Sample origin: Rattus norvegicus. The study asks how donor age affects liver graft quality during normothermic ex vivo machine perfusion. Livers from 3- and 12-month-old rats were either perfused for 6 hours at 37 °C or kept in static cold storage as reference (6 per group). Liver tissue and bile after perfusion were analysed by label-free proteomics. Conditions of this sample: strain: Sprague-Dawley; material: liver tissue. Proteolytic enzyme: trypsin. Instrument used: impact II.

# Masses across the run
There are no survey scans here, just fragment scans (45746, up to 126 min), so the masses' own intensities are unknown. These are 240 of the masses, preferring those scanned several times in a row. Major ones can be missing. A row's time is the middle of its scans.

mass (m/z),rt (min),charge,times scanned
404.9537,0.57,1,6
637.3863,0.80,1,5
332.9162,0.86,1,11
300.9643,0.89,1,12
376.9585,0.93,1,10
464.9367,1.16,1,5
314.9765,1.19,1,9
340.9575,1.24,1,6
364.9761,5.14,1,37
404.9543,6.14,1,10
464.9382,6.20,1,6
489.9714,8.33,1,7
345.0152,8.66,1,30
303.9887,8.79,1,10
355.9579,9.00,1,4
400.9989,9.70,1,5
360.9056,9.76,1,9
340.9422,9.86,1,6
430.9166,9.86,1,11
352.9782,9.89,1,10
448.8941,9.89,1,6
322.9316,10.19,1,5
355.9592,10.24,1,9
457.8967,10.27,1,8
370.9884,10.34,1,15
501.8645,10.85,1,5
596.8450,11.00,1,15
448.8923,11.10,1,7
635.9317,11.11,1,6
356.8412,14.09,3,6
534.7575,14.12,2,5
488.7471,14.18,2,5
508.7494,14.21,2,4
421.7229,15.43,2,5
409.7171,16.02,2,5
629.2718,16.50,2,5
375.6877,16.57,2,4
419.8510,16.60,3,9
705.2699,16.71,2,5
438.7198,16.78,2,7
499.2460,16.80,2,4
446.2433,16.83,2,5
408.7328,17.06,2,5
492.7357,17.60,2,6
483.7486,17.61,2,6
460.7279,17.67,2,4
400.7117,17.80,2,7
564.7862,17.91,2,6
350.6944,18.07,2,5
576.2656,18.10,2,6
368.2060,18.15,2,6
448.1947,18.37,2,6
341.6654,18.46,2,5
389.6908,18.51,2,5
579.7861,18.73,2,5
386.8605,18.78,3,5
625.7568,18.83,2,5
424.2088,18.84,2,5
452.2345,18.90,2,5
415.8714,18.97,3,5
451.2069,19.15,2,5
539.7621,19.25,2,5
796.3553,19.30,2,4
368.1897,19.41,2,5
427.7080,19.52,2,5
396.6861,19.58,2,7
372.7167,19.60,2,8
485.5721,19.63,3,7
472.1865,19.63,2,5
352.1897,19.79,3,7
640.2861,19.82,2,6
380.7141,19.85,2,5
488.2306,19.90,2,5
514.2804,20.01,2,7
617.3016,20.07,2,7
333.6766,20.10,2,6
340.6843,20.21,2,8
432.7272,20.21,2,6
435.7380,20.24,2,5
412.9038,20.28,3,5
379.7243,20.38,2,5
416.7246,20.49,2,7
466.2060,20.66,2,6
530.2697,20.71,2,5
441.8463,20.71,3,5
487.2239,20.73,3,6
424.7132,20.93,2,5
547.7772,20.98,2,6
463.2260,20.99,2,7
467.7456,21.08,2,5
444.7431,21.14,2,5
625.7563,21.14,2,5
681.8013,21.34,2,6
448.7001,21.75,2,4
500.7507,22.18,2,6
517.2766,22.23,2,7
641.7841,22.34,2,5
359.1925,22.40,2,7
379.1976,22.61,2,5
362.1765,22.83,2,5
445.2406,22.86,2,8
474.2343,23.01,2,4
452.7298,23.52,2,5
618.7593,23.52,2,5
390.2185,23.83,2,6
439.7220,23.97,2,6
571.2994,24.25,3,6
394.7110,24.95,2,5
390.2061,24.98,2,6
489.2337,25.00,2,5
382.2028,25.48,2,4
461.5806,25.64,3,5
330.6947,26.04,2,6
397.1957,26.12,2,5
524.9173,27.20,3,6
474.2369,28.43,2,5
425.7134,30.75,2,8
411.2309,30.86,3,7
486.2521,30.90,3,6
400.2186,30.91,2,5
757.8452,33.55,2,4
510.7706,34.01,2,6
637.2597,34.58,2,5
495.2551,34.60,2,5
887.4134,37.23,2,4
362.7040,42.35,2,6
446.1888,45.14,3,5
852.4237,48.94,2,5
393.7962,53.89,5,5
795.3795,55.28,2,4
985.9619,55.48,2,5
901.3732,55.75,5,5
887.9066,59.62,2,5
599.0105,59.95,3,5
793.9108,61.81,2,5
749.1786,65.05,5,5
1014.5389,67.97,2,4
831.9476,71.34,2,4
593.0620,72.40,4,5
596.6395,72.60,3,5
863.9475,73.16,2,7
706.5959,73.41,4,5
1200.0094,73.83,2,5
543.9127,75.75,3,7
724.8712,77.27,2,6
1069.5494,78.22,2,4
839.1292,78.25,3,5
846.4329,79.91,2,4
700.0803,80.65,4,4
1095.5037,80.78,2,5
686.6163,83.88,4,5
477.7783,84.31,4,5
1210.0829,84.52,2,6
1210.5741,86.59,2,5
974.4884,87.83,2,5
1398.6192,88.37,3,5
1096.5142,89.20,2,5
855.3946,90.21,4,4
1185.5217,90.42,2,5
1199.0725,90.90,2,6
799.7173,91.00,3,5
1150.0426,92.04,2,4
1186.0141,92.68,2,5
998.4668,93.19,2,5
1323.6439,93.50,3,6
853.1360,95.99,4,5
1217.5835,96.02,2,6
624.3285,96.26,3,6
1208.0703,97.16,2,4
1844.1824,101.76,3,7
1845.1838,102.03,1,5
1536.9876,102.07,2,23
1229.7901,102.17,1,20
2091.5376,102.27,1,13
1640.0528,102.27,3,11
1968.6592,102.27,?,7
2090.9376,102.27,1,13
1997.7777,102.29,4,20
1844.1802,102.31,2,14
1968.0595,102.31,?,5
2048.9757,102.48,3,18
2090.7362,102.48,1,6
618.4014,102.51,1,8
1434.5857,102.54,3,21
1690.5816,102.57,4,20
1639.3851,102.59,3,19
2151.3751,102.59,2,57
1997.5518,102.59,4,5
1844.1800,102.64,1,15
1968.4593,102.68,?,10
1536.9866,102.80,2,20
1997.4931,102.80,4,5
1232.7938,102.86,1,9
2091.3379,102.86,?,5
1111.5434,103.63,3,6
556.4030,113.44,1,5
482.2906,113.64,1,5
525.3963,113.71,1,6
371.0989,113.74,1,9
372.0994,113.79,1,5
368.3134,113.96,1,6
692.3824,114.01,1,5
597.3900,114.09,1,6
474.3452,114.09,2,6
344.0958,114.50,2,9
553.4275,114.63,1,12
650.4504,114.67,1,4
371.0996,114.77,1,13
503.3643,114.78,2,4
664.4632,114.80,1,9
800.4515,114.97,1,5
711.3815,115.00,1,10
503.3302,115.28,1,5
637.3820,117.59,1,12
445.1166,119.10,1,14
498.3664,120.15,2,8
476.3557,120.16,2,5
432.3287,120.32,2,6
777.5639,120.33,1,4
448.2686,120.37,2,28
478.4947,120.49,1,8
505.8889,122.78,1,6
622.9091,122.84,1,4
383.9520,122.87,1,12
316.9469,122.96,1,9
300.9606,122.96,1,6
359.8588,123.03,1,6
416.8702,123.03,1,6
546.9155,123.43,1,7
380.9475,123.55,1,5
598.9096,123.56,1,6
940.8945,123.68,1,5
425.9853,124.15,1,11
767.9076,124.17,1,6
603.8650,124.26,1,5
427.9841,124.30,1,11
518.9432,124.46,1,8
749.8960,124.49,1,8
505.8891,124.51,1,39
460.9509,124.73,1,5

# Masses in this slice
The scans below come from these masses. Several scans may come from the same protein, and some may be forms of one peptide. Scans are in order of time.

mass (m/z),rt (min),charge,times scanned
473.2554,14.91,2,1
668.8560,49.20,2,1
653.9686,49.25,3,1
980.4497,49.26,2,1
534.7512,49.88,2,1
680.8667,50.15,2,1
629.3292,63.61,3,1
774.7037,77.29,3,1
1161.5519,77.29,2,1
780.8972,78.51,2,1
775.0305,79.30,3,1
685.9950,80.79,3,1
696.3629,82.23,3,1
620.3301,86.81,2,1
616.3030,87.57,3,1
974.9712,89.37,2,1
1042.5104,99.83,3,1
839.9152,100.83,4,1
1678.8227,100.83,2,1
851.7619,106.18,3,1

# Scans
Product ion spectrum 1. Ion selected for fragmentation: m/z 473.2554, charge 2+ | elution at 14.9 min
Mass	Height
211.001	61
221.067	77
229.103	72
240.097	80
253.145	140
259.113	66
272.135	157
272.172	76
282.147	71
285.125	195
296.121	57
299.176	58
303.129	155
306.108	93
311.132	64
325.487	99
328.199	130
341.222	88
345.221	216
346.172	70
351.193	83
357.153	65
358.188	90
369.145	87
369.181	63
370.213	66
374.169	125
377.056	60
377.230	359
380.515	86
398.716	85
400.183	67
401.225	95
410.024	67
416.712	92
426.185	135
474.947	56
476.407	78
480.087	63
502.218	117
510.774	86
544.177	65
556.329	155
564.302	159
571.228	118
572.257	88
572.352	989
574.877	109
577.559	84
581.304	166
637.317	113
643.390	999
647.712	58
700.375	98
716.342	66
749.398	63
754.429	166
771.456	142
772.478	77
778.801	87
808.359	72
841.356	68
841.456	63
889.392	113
ID: SSQAVQAVR
Estimated confidence: 95%
Alternatives: none close
Interpreted peaks: {"345.221": "y3", "572.352": "y5", "643.390": "y6", "771.456": "y7", "303.129": "b3", "374.169": "b4", "328.199": "y3-NH3", "754.429": "y7-NH3", "841.456": "y8-NH3", "285.125": "b3-H2O", "346.172": "a4"}

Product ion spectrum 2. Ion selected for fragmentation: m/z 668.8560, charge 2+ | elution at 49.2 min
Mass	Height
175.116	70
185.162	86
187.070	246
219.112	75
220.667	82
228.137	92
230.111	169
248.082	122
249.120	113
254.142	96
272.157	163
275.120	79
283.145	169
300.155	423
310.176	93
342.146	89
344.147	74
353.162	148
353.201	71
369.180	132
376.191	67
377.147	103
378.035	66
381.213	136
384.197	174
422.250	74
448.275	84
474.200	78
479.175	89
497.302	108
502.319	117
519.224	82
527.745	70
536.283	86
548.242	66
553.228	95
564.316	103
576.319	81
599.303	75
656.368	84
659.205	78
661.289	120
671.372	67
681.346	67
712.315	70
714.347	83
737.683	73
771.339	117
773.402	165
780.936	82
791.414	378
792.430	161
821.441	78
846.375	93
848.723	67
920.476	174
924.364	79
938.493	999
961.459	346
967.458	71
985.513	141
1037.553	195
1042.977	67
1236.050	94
ID: EGIVFNTQSTIK
Estimated confidence: 80%
Alternatives: another sequence or form 20%
Interpreted peaks: {"448.275": "y4", "791.414": "y7", "938.493": "y8", "1037.553": "y9", "187.070": "b2", "300.155": "b3", "773.402": "y7-H2O", "920.476": "y8-H2O", "381.213": "b4-H2O", "272.157": "a3"}

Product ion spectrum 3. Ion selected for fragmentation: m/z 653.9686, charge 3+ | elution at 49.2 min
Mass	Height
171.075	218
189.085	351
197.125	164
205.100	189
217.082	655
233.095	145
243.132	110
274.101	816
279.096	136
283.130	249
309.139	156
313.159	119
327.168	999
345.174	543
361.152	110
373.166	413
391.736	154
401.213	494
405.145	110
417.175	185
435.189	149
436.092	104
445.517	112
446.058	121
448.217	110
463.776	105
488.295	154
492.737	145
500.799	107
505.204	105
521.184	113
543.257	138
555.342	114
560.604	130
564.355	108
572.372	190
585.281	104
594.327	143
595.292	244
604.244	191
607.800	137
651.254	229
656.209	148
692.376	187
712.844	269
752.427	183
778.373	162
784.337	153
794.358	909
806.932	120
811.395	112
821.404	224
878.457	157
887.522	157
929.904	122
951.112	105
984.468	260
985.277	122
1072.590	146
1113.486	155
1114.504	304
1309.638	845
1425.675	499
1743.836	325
ID: TDGVYDPVEYEKYPER
Estimated confidence: 99%
Alternatives: none close
Interpreted peaks: {"401.213": "y3", "692.376": "y5", "821.404": "y6", "984.468": "y7", "492.737": "y7++", "1309.638": "y10", "712.844": "y11++", "794.358": "y12++", "1743.836": "y14", "929.904": "y15++", "217.082": "b2", "274.101": "b3", "373.166": "b4", "651.254": "b6", "189.085": "a2", "345.174": "a4", "197.125": "PV internal", "279.096": "YD internal"}
Probable co-eluting peptide: TMQGSEVVNVLK (2+), giving b2 233.095, b3 361.152, b5 505.204, y5 572.372, y10 1072.590

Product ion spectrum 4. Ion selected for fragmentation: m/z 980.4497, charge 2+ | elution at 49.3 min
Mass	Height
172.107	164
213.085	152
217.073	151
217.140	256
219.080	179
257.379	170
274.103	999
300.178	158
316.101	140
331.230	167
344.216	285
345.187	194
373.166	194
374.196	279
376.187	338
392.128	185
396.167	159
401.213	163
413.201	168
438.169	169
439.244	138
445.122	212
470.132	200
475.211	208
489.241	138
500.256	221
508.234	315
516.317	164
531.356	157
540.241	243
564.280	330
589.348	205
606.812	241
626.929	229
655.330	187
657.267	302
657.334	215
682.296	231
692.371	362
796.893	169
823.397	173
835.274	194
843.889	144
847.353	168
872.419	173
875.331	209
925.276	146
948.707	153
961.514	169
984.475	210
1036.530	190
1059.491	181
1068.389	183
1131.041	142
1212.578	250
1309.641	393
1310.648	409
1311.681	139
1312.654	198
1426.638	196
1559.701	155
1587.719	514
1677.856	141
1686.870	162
The same neutral mass as scan 3, at another charge and at about the same time. Shared peaks include that scan's b3, b4, y3, y5, y7 and y10.
ID: TDGVYDPVEYEKYPER
Estimated confidence: 99%
Alternatives: none close
Interpreted peaks: {"401.213": "y3", "564.280": "y4", "692.371": "y5", "984.475": "y7", "1212.578": "y9", "1309.641": "y10", "655.330": "y10++", "1587.719": "y12", "843.889": "y13++", "872.419": "y14++", "274.103": "b3", "373.166": "b4", "1559.701": "b13", "1310.648": "y10 iso1"}

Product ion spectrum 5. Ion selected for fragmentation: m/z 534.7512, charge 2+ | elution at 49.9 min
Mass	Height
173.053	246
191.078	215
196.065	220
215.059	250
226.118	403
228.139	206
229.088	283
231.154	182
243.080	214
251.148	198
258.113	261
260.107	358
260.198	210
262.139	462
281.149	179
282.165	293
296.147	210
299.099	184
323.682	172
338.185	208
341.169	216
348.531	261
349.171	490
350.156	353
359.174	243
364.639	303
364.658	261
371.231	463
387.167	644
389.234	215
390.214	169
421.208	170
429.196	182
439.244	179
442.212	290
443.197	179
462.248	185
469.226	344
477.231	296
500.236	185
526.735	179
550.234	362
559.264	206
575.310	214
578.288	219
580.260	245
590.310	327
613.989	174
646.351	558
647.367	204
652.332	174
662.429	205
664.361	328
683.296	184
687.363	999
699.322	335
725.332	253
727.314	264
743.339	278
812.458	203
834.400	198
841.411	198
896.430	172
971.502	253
ID: DGSYAWEIK
Estimated confidence: 90%
Alternatives: none close
Interpreted peaks: {"260.198": "y2", "389.234": "y3", "575.310": "y4", "646.351": "y5", "323.682": "y5++", "896.430": "y7", "477.231": "y8++", "173.053": "b2", "371.231": "y3-H2O"}

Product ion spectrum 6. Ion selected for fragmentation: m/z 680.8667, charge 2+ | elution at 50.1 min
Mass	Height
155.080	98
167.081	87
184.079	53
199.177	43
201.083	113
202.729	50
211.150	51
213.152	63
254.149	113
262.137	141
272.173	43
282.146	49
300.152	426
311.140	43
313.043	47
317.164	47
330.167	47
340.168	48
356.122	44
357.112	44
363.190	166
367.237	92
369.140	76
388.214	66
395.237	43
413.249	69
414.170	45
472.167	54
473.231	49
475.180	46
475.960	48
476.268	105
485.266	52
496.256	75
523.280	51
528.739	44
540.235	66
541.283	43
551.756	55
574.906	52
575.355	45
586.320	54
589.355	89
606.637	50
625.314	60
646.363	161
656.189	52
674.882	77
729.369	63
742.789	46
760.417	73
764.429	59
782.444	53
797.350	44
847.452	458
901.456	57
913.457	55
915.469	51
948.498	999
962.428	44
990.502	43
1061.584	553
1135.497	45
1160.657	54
ID: EAVITSNGLLTDK
Estimated confidence: 99%
Alternatives: none close
Interpreted peaks: {"262.137": "y2", "363.190": "y3", "476.268": "y4", "589.355": "y5", "760.417": "y7", "847.452": "y8", "948.498": "y9", "1061.584": "y10", "1160.657": "y11", "300.152": "b3", "282.146": "b3-H2O", "330.167": "LTD internal"}

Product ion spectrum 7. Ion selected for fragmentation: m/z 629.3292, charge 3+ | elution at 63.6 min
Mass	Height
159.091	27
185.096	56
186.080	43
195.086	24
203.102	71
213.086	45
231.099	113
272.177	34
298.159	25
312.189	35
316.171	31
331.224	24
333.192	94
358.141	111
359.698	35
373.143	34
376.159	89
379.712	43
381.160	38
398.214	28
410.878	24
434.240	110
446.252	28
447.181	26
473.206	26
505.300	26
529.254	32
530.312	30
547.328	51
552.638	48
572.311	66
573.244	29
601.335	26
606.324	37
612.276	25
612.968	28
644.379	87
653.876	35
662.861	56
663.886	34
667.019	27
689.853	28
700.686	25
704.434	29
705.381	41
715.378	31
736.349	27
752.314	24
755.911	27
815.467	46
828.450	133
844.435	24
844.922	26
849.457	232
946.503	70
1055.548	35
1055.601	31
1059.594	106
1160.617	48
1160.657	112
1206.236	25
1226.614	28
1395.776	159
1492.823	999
ID: ETYPALRPEANPLTWK
Estimated confidence: 99%
Alternatives: none close
Interpreted peaks: {"333.192": "y2", "434.240": "y3", "547.328": "y4", "644.379": "y5", "379.712": "y6++", "1055.548": "y9", "606.324": "y10++", "662.861": "y11++", "1395.776": "y12", "1492.823": "y13", "828.450": "y14++", "552.638": "y14+++", "231.099": "b2", "316.171": "y2-NH3", "653.876": "y11-H2O++", "213.086": "b2-H2O", "473.206": "b4-H2O", "203.102": "a2", "159.091": "imm. W"}

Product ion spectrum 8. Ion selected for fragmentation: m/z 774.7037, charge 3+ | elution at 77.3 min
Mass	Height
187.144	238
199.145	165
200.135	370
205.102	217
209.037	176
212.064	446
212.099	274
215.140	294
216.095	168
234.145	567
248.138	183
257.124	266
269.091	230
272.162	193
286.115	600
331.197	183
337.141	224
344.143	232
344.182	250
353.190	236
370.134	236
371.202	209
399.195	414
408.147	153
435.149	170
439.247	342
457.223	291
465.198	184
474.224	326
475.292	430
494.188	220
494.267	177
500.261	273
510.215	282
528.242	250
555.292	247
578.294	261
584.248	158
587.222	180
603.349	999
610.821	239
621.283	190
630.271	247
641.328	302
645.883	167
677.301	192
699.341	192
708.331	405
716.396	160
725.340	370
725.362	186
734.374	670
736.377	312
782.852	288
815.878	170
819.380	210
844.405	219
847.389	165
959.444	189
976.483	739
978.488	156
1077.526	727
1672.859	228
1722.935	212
ID: GNNIEITLGSDMTNQMQQLSK
Estimated confidence: 99%
Alternatives: none close
Interpreted peaks: {"234.145": "y2", "475.292": "y4", "603.349": "y5", "734.374": "y6", "976.483": "y8", "1077.526": "y9", "286.115": "b3", "399.195": "b4", "528.242": "b5", "641.328": "b6", "959.444": "y8-NH3", "269.091": "b3-NH3", "725.340": "b7-NH3", "371.202": "a4", "272.162": "TLG internal", "344.182": "EIT internal"}

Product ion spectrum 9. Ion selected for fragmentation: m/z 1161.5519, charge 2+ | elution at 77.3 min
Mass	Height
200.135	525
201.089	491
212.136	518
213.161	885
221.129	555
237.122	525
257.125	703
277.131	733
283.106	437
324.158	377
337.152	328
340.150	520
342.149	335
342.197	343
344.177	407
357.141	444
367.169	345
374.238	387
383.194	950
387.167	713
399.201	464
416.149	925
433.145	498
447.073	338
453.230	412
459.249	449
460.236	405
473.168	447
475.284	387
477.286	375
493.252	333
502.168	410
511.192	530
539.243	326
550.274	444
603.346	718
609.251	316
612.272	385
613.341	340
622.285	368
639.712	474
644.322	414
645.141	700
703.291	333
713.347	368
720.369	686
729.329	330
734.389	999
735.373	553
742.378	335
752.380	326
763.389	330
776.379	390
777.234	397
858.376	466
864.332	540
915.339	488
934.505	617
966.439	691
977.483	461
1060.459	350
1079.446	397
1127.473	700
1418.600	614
The same neutral mass as scan 8, at another charge and at about the same time. Recurring here: scan 8's b4, y4, y5 and y6.
ID: GNNIEITLGSDMTNQMQQLSK
Estimated confidence: 90%
Alternatives: none close
Interpreted peaks: {"475.284": "y4", "603.346": "y5", "734.389": "y6", "399.201": "b4", "742.378": "b7"}

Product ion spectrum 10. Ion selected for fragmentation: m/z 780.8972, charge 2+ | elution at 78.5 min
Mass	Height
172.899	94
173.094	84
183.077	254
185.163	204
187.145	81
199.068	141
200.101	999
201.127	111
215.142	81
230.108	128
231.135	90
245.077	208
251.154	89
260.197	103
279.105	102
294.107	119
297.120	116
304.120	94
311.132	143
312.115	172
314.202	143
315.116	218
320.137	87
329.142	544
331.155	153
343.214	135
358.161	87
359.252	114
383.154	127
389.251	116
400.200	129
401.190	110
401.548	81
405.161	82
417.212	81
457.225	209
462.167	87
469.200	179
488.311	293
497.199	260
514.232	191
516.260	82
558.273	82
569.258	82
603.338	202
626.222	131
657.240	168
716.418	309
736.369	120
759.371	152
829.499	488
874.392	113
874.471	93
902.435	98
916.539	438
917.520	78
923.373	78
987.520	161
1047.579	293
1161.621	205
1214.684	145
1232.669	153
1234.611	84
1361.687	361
ID: AQEANMSLLDEVLK
Estimated confidence: 99%
Alternatives: none close
Interpreted peaks: {"260.197": "y2", "488.311": "y4", "603.338": "y5", "716.418": "y6", "829.499": "y7", "916.539": "y8", "1047.579": "y9", "1161.621": "y10", "1232.669": "y11", "1361.687": "y12", "200.101": "b2", "329.142": "b3", "514.232": "b5", "736.369": "y13-H2O++", "183.077": "b2-NH3", "311.132": "b3-H2O", "312.115": "b3-NH3", "383.154": "b4-NH3", "497.199": "b5-NH3", "245.077": "DE internal", "358.161": "LDE internal"}

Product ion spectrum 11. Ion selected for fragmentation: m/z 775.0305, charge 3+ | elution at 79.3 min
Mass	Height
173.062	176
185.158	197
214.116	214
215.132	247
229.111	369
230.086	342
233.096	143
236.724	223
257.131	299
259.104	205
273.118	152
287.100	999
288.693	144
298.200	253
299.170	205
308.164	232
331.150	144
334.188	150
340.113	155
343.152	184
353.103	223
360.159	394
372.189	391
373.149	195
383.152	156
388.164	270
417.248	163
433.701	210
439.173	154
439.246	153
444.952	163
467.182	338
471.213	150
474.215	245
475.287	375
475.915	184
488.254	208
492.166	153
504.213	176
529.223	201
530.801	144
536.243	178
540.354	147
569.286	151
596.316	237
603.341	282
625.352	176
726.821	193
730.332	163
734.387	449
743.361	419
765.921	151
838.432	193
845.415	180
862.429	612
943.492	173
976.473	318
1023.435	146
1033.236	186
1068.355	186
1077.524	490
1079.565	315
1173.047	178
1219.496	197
Relative to scan 8, the neutral mass is about 0.98 Da heavier. Recurring here: scan 8's y4, y5, y6, y8 and y9. Moved by the same mass: scan 8's b3 to 287.100, b5 to 529.223.
ID: GN(deam)NIEITLGSDMTNQMQQLSK
Estimated confidence: 60%
Alternatives: GNN(deam)IEITLGSDMTNQMQQLSK 25%
The doubt is over which residue is modified.
Interpreted peaks for the first candidate: {"475.287": "y4", "603.341": "y5", "734.387": "y6", "862.429": "y7", "976.473": "y8", "1077.524": "y9", "287.100": "b3", "529.223": "b5", "743.361": "b7", "845.415": "y7-NH3", "383.152": "b4-NH3", "838.432": "b8-H2O", "259.104": "a3", "388.164": "QMQ internal"}

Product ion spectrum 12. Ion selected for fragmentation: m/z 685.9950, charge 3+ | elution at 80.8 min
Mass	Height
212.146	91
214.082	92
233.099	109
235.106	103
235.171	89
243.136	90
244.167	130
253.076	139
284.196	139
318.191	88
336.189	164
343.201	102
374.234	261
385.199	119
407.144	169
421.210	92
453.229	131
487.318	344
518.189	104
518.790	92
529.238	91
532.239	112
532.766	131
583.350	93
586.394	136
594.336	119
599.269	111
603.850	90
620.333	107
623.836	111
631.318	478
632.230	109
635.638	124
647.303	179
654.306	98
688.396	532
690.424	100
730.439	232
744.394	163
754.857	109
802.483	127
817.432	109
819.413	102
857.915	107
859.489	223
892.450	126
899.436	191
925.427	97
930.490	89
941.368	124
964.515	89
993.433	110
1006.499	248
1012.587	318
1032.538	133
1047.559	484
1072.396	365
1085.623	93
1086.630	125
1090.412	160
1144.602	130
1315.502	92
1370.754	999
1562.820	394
ID: DGSYAWEIKDFLVNQDR
Estimated confidence: 90%
Alternatives: none close
Interpreted peaks: {"532.239": "y4", "631.318": "y5", "744.394": "y6", "1006.499": "y8", "1562.820": "y12", "817.432": "y13++"}

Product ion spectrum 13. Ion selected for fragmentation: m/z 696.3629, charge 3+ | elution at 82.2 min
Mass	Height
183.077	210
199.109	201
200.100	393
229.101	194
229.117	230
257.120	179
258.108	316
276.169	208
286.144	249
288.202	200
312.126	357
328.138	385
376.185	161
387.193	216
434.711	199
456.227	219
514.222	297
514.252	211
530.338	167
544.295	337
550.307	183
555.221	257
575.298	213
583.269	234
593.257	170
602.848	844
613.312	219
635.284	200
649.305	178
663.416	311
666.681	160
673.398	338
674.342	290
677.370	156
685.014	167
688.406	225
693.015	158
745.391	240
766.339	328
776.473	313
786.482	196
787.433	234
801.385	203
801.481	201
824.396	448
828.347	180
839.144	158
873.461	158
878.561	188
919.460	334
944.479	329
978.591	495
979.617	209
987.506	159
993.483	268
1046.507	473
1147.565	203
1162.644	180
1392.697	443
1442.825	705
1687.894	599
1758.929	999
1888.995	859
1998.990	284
Relative to scan 10, this peptide measures about 526.29 Da heavier. Shared peaks include that scan's b2 and b5. Moved by the same mass: that scan's y2 to 786.482 (y6 here), y8 to 1442.825 (y12 here), y10 to 1687.894 (y14 here), y11 to 1758.929 (y15 here).
ID: AQEANMSLLDEVLKQEIR
Estimated confidence: 90%
Alternatives: none close
Interpreted peaks: {"288.202": "y2", "673.398": "y5", "786.482": "y6", "1442.825": "y12", "787.433": "y13++", "1687.894": "y14", "1758.929": "y15", "944.479": "y16++", "200.100": "b2", "514.222": "b5", "1998.990": "y17-NH3", "183.077": "b2-NH3", "828.347": "b8-NH3"}

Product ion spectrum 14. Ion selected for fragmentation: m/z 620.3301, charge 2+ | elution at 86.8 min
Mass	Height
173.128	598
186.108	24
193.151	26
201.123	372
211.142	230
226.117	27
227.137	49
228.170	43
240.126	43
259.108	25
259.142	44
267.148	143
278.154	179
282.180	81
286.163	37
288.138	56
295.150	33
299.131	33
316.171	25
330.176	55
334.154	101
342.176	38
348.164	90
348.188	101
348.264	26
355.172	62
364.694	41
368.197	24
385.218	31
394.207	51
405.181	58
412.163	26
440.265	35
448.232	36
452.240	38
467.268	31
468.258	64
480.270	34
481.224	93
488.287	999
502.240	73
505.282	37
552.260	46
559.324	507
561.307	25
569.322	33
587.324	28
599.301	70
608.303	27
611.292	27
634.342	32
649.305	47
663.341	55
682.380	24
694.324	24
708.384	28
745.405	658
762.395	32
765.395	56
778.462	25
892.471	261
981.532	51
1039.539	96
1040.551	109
ID: TVFFWAPIMK
Estimated confidence: 99%
Alternatives: none close
Interpreted peaks: {"278.154": "y2", "488.287": "y4", "559.324": "y5", "745.405": "y6", "892.471": "y7", "1039.539": "y8", "201.123": "b2", "348.188": "b3", "364.694": "y6-NH3++", "330.176": "b3-H2O", "173.128": "a2", "211.142": "PI internal", "282.180": "API internal", "334.154": "FW internal", "468.258": "WAPI internal", "481.224": "FFW internal", "502.240": "FWAP internal", "552.260": "FFWA internal", "1040.551": "y8 iso1"}

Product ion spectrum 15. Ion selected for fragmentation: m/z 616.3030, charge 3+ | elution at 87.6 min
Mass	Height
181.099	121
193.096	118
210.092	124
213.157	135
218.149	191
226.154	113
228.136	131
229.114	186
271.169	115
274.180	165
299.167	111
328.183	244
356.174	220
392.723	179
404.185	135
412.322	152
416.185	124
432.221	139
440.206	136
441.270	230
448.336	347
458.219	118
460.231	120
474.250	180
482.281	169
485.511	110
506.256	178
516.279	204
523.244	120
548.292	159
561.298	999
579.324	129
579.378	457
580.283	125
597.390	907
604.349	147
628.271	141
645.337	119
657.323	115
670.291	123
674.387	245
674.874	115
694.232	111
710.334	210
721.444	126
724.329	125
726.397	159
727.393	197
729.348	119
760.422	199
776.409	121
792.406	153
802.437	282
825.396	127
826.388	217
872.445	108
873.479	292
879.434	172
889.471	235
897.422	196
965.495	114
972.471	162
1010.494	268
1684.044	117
ID: IDLVVYGDFNGFSAMAK
Estimated confidence: 75%
Alternatives: another sequence or form 25%
Interpreted peaks: {"218.149": "y2", "356.174": "y7++", "825.396": "y8", "972.471": "y9", "229.114": "b2", "441.270": "b4", "760.422": "b7"}

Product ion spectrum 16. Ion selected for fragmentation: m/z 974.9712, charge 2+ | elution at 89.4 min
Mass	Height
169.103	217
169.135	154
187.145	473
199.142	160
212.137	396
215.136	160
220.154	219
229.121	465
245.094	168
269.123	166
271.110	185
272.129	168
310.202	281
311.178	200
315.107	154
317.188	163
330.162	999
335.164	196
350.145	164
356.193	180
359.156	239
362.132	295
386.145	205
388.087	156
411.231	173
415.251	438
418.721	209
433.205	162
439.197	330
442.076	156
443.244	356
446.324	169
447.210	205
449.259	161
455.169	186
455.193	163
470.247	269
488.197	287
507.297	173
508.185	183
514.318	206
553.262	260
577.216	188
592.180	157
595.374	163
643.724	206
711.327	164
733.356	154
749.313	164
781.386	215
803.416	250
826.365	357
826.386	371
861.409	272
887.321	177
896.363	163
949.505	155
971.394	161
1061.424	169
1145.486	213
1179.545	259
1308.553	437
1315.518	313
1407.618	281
ID: TIDLVVYGDFN(deam)GFSAMAK
Estimated confidence: 45%
Alternatives: another sequence or form 55%
Interpreted peaks: {"826.386": "y8", "1145.486": "y11", "1308.553": "y12", "1407.618": "y13", "215.136": "b2", "330.162": "b3", "443.244": "b4", "187.145": "a2", "415.251": "a4"}

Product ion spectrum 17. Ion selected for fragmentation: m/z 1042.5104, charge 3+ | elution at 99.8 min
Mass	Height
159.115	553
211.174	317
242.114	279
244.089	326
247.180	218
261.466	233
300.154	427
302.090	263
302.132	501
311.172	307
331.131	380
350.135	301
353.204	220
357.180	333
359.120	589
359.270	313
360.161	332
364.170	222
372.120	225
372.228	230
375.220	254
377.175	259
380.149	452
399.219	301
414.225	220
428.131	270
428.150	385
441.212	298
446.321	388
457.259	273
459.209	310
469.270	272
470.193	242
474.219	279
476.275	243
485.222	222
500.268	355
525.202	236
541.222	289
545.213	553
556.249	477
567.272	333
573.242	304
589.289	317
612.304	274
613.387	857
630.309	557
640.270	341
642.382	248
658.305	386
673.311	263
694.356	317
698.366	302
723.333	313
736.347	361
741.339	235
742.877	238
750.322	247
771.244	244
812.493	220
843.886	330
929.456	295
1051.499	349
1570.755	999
ID: SVDDAGITVIGELGLDPGLDHMLAMETIDK
Estimated confidence: 90%
Alternatives: none close
Interpreted peaks: {"375.220": "y3", "476.275": "y4", "736.347": "y6", "1051.499": "y9", "1570.755": "y14", "302.132": "b3", "545.213": "b6", "658.305": "b7", "360.161": "y6-NH3++", "470.193": "b5-H2O", "741.339": "b8-H2O", "159.115": "a2", "244.089": "DAG internal", "300.154": "IGE internal", "399.219": "VIGE internal"}

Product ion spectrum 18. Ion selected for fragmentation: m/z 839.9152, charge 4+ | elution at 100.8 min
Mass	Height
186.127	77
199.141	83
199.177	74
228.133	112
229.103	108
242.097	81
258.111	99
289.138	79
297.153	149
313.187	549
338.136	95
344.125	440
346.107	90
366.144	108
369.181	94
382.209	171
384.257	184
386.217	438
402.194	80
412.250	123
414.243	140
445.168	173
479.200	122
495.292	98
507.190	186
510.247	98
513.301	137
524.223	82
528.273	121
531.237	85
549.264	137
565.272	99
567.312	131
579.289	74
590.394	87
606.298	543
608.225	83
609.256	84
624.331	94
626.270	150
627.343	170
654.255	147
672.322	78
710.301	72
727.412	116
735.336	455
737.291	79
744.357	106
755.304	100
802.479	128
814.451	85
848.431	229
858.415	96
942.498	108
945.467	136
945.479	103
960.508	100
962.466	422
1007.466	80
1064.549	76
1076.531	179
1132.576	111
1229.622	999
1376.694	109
ID: VVNVTGGVSFLNSVTPMDYFPGLNLEGYPNR
Estimated confidence: 90%
Alternatives: none close
Interpreted peaks: {"386.217": "y3", "606.298": "y5", "735.336": "y6", "848.431": "y7", "962.466": "y8", "1132.576": "y10", "1229.622": "y11", "1376.694": "y12", "199.141": "b2", "313.187": "b3", "412.250": "b4", "513.301": "b5", "627.343": "b7", "960.508": "b10", "369.181": "y3-NH3", "1076.531": "y19-H2O++", "495.292": "b5-H2O", "942.498": "b10-H2O", "384.257": "a4", "228.133": "LN internal", "344.125": "PMD internal", "382.209": "PGLN internal", "402.194": "NSVT internal", "507.190": "PMDY internal", "624.331": "PGLNLE internal", "654.255": "PMDYF internal"}

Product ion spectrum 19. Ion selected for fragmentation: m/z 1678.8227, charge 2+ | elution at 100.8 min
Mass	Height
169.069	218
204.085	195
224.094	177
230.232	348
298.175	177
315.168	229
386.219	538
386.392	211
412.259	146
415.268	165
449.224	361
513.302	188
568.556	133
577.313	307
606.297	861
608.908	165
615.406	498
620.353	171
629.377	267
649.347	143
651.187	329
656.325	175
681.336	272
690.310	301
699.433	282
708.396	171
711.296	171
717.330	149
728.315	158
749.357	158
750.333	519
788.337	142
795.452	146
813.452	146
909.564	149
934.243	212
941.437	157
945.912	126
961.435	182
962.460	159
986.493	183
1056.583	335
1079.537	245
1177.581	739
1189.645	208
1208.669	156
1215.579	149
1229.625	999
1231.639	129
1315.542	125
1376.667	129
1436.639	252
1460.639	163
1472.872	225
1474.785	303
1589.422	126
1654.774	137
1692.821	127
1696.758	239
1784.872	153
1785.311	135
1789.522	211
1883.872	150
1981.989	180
Same neutral mass as scan 18, at another charge and at about the same time. The peaks in common include that scan's b4, b5, y3, y5, y8 and y11.
ID: VVNVTGGVSFLNSVTPMDYFPGLNLEGYPNR
Estimated confidence: 90%
Alternatives: none close
Interpreted peaks: {"386.219": "y3", "606.297": "y5", "962.460": "y8", "1229.625": "y11", "1654.774": "y14", "412.259": "b4", "513.302": "b5", "813.452": "b9", "1474.785": "b15", "717.330": "y6-H2O", "708.396": "b8-H2O", "795.452": "b9-H2O", "1056.583": "b11-NH3", "298.175": "VTP internal", "315.168": "NVT internal"}

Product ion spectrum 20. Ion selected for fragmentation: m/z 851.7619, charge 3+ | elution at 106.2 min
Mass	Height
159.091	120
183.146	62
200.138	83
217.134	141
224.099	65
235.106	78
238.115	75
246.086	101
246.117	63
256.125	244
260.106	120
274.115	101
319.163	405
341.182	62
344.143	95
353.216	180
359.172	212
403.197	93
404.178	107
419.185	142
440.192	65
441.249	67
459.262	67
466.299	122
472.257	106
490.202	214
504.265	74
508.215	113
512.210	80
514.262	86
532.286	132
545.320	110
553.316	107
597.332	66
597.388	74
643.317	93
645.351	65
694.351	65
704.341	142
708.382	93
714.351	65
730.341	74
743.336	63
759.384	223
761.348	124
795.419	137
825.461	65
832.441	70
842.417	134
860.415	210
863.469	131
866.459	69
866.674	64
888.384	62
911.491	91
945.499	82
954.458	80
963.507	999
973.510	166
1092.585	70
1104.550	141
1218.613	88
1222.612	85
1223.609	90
ID: FSWSPVGVLMNIMQPASYLLN(deam)GK
Estimated confidence: 90%
Alternatives: none close
Interpreted peaks: {"319.163": "y3", "545.320": "y5", "708.382": "y6", "795.419": "y7", "866.459": "y8", "963.507": "y9", "1222.612": "y11", "235.106": "b2", "508.215": "b4", "704.341": "b6", "761.348": "b7", "860.415": "b8", "973.510": "b9", "1104.550": "b10", "1218.613": "b11", "945.499": "y9-H2O", "490.202": "b4-H2O", "743.336": "b7-H2O", "842.417": "b8-H2O", "238.115": "PAS-H2O internal", "256.125": "PAS internal", "260.106": "MQ internal", "274.115": "SW internal", "341.182": "SPVG internal", "353.216": "PVGV internal", "359.172": "LMN internal", "466.299": "PVGVL internal", "472.257": "LMNI internal", "645.351": "PASYLL internal", "159.091": "imm. W", "1223.609": "y11 iso1"}

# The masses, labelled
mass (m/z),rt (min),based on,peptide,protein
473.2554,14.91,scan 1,SSQAVQAVR,Aass
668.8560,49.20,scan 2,EGIVFNTQSTIK (uncertain),"Aass, if the peptide is right"
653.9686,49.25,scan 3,TDGVYDPVEYEKYPER,Aass
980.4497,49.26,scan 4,TDGVYDPVEYEKYPER,Aass
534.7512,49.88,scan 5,DGSYAWEIK,Mesd
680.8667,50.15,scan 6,EAVITSNGLLTDK,a variant or close relative of Aass
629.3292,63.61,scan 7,ETYPALRPEANPLTWK,Aass
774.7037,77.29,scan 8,GNNIEITLGSDMTNQMQQLSK,Aass
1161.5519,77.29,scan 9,GNNIEITLGSDMTNQMQQLSK,Aass
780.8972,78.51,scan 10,AQEANMSLLDEVLK,Aass
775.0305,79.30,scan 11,GN(deam)NIEITLGSDMTNQMQQLSK (site uncertain),Aass
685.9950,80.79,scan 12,DGSYAWEIKDFLVNQDR,Mesd
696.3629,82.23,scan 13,AQEANMSLLDEVLKQEIR,Aass
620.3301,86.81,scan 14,TVFFWAPIMK,Mpc2
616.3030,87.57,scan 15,IDLVVYGDFNGFSAMAK (uncertain),"Aass, if the peptide is right"
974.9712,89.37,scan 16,TIDLVVYGDFN(deam)GFSAMAK (only a guess),"Aass, if the peptide is right"
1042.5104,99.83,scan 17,SVDDAGITVIGELGLDPGLDHMLAMETIDK,Aass
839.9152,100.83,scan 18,VVNVTGGVSFLNSVTPMDYFPGLNLEGYPNR,Aass
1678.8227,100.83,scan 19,VVNVTGGVSFLNSVTPMDYFPGLNLEGYPNR,Aass
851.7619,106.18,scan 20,FSWSPVGVLMNIMQPASYLLN(deam)GK,Aass

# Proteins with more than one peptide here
- Scans 1, 3, 4, 6, 7, 8, 9, 10, 11, 13, 17, 18, 19 and 20: 10 peptides of Alpha-aminoadipic semialdehyde synthase, mitochondrial (Aass, A2VCW9) or of its close relatives. Scans 2, 15 and 16 may belong here too.
- Scans 5 and 12: 2 peptides of LRP chaperone MESD (Mesd, Q5U2R7). These scans cover residues 154-170 of its 224 residues.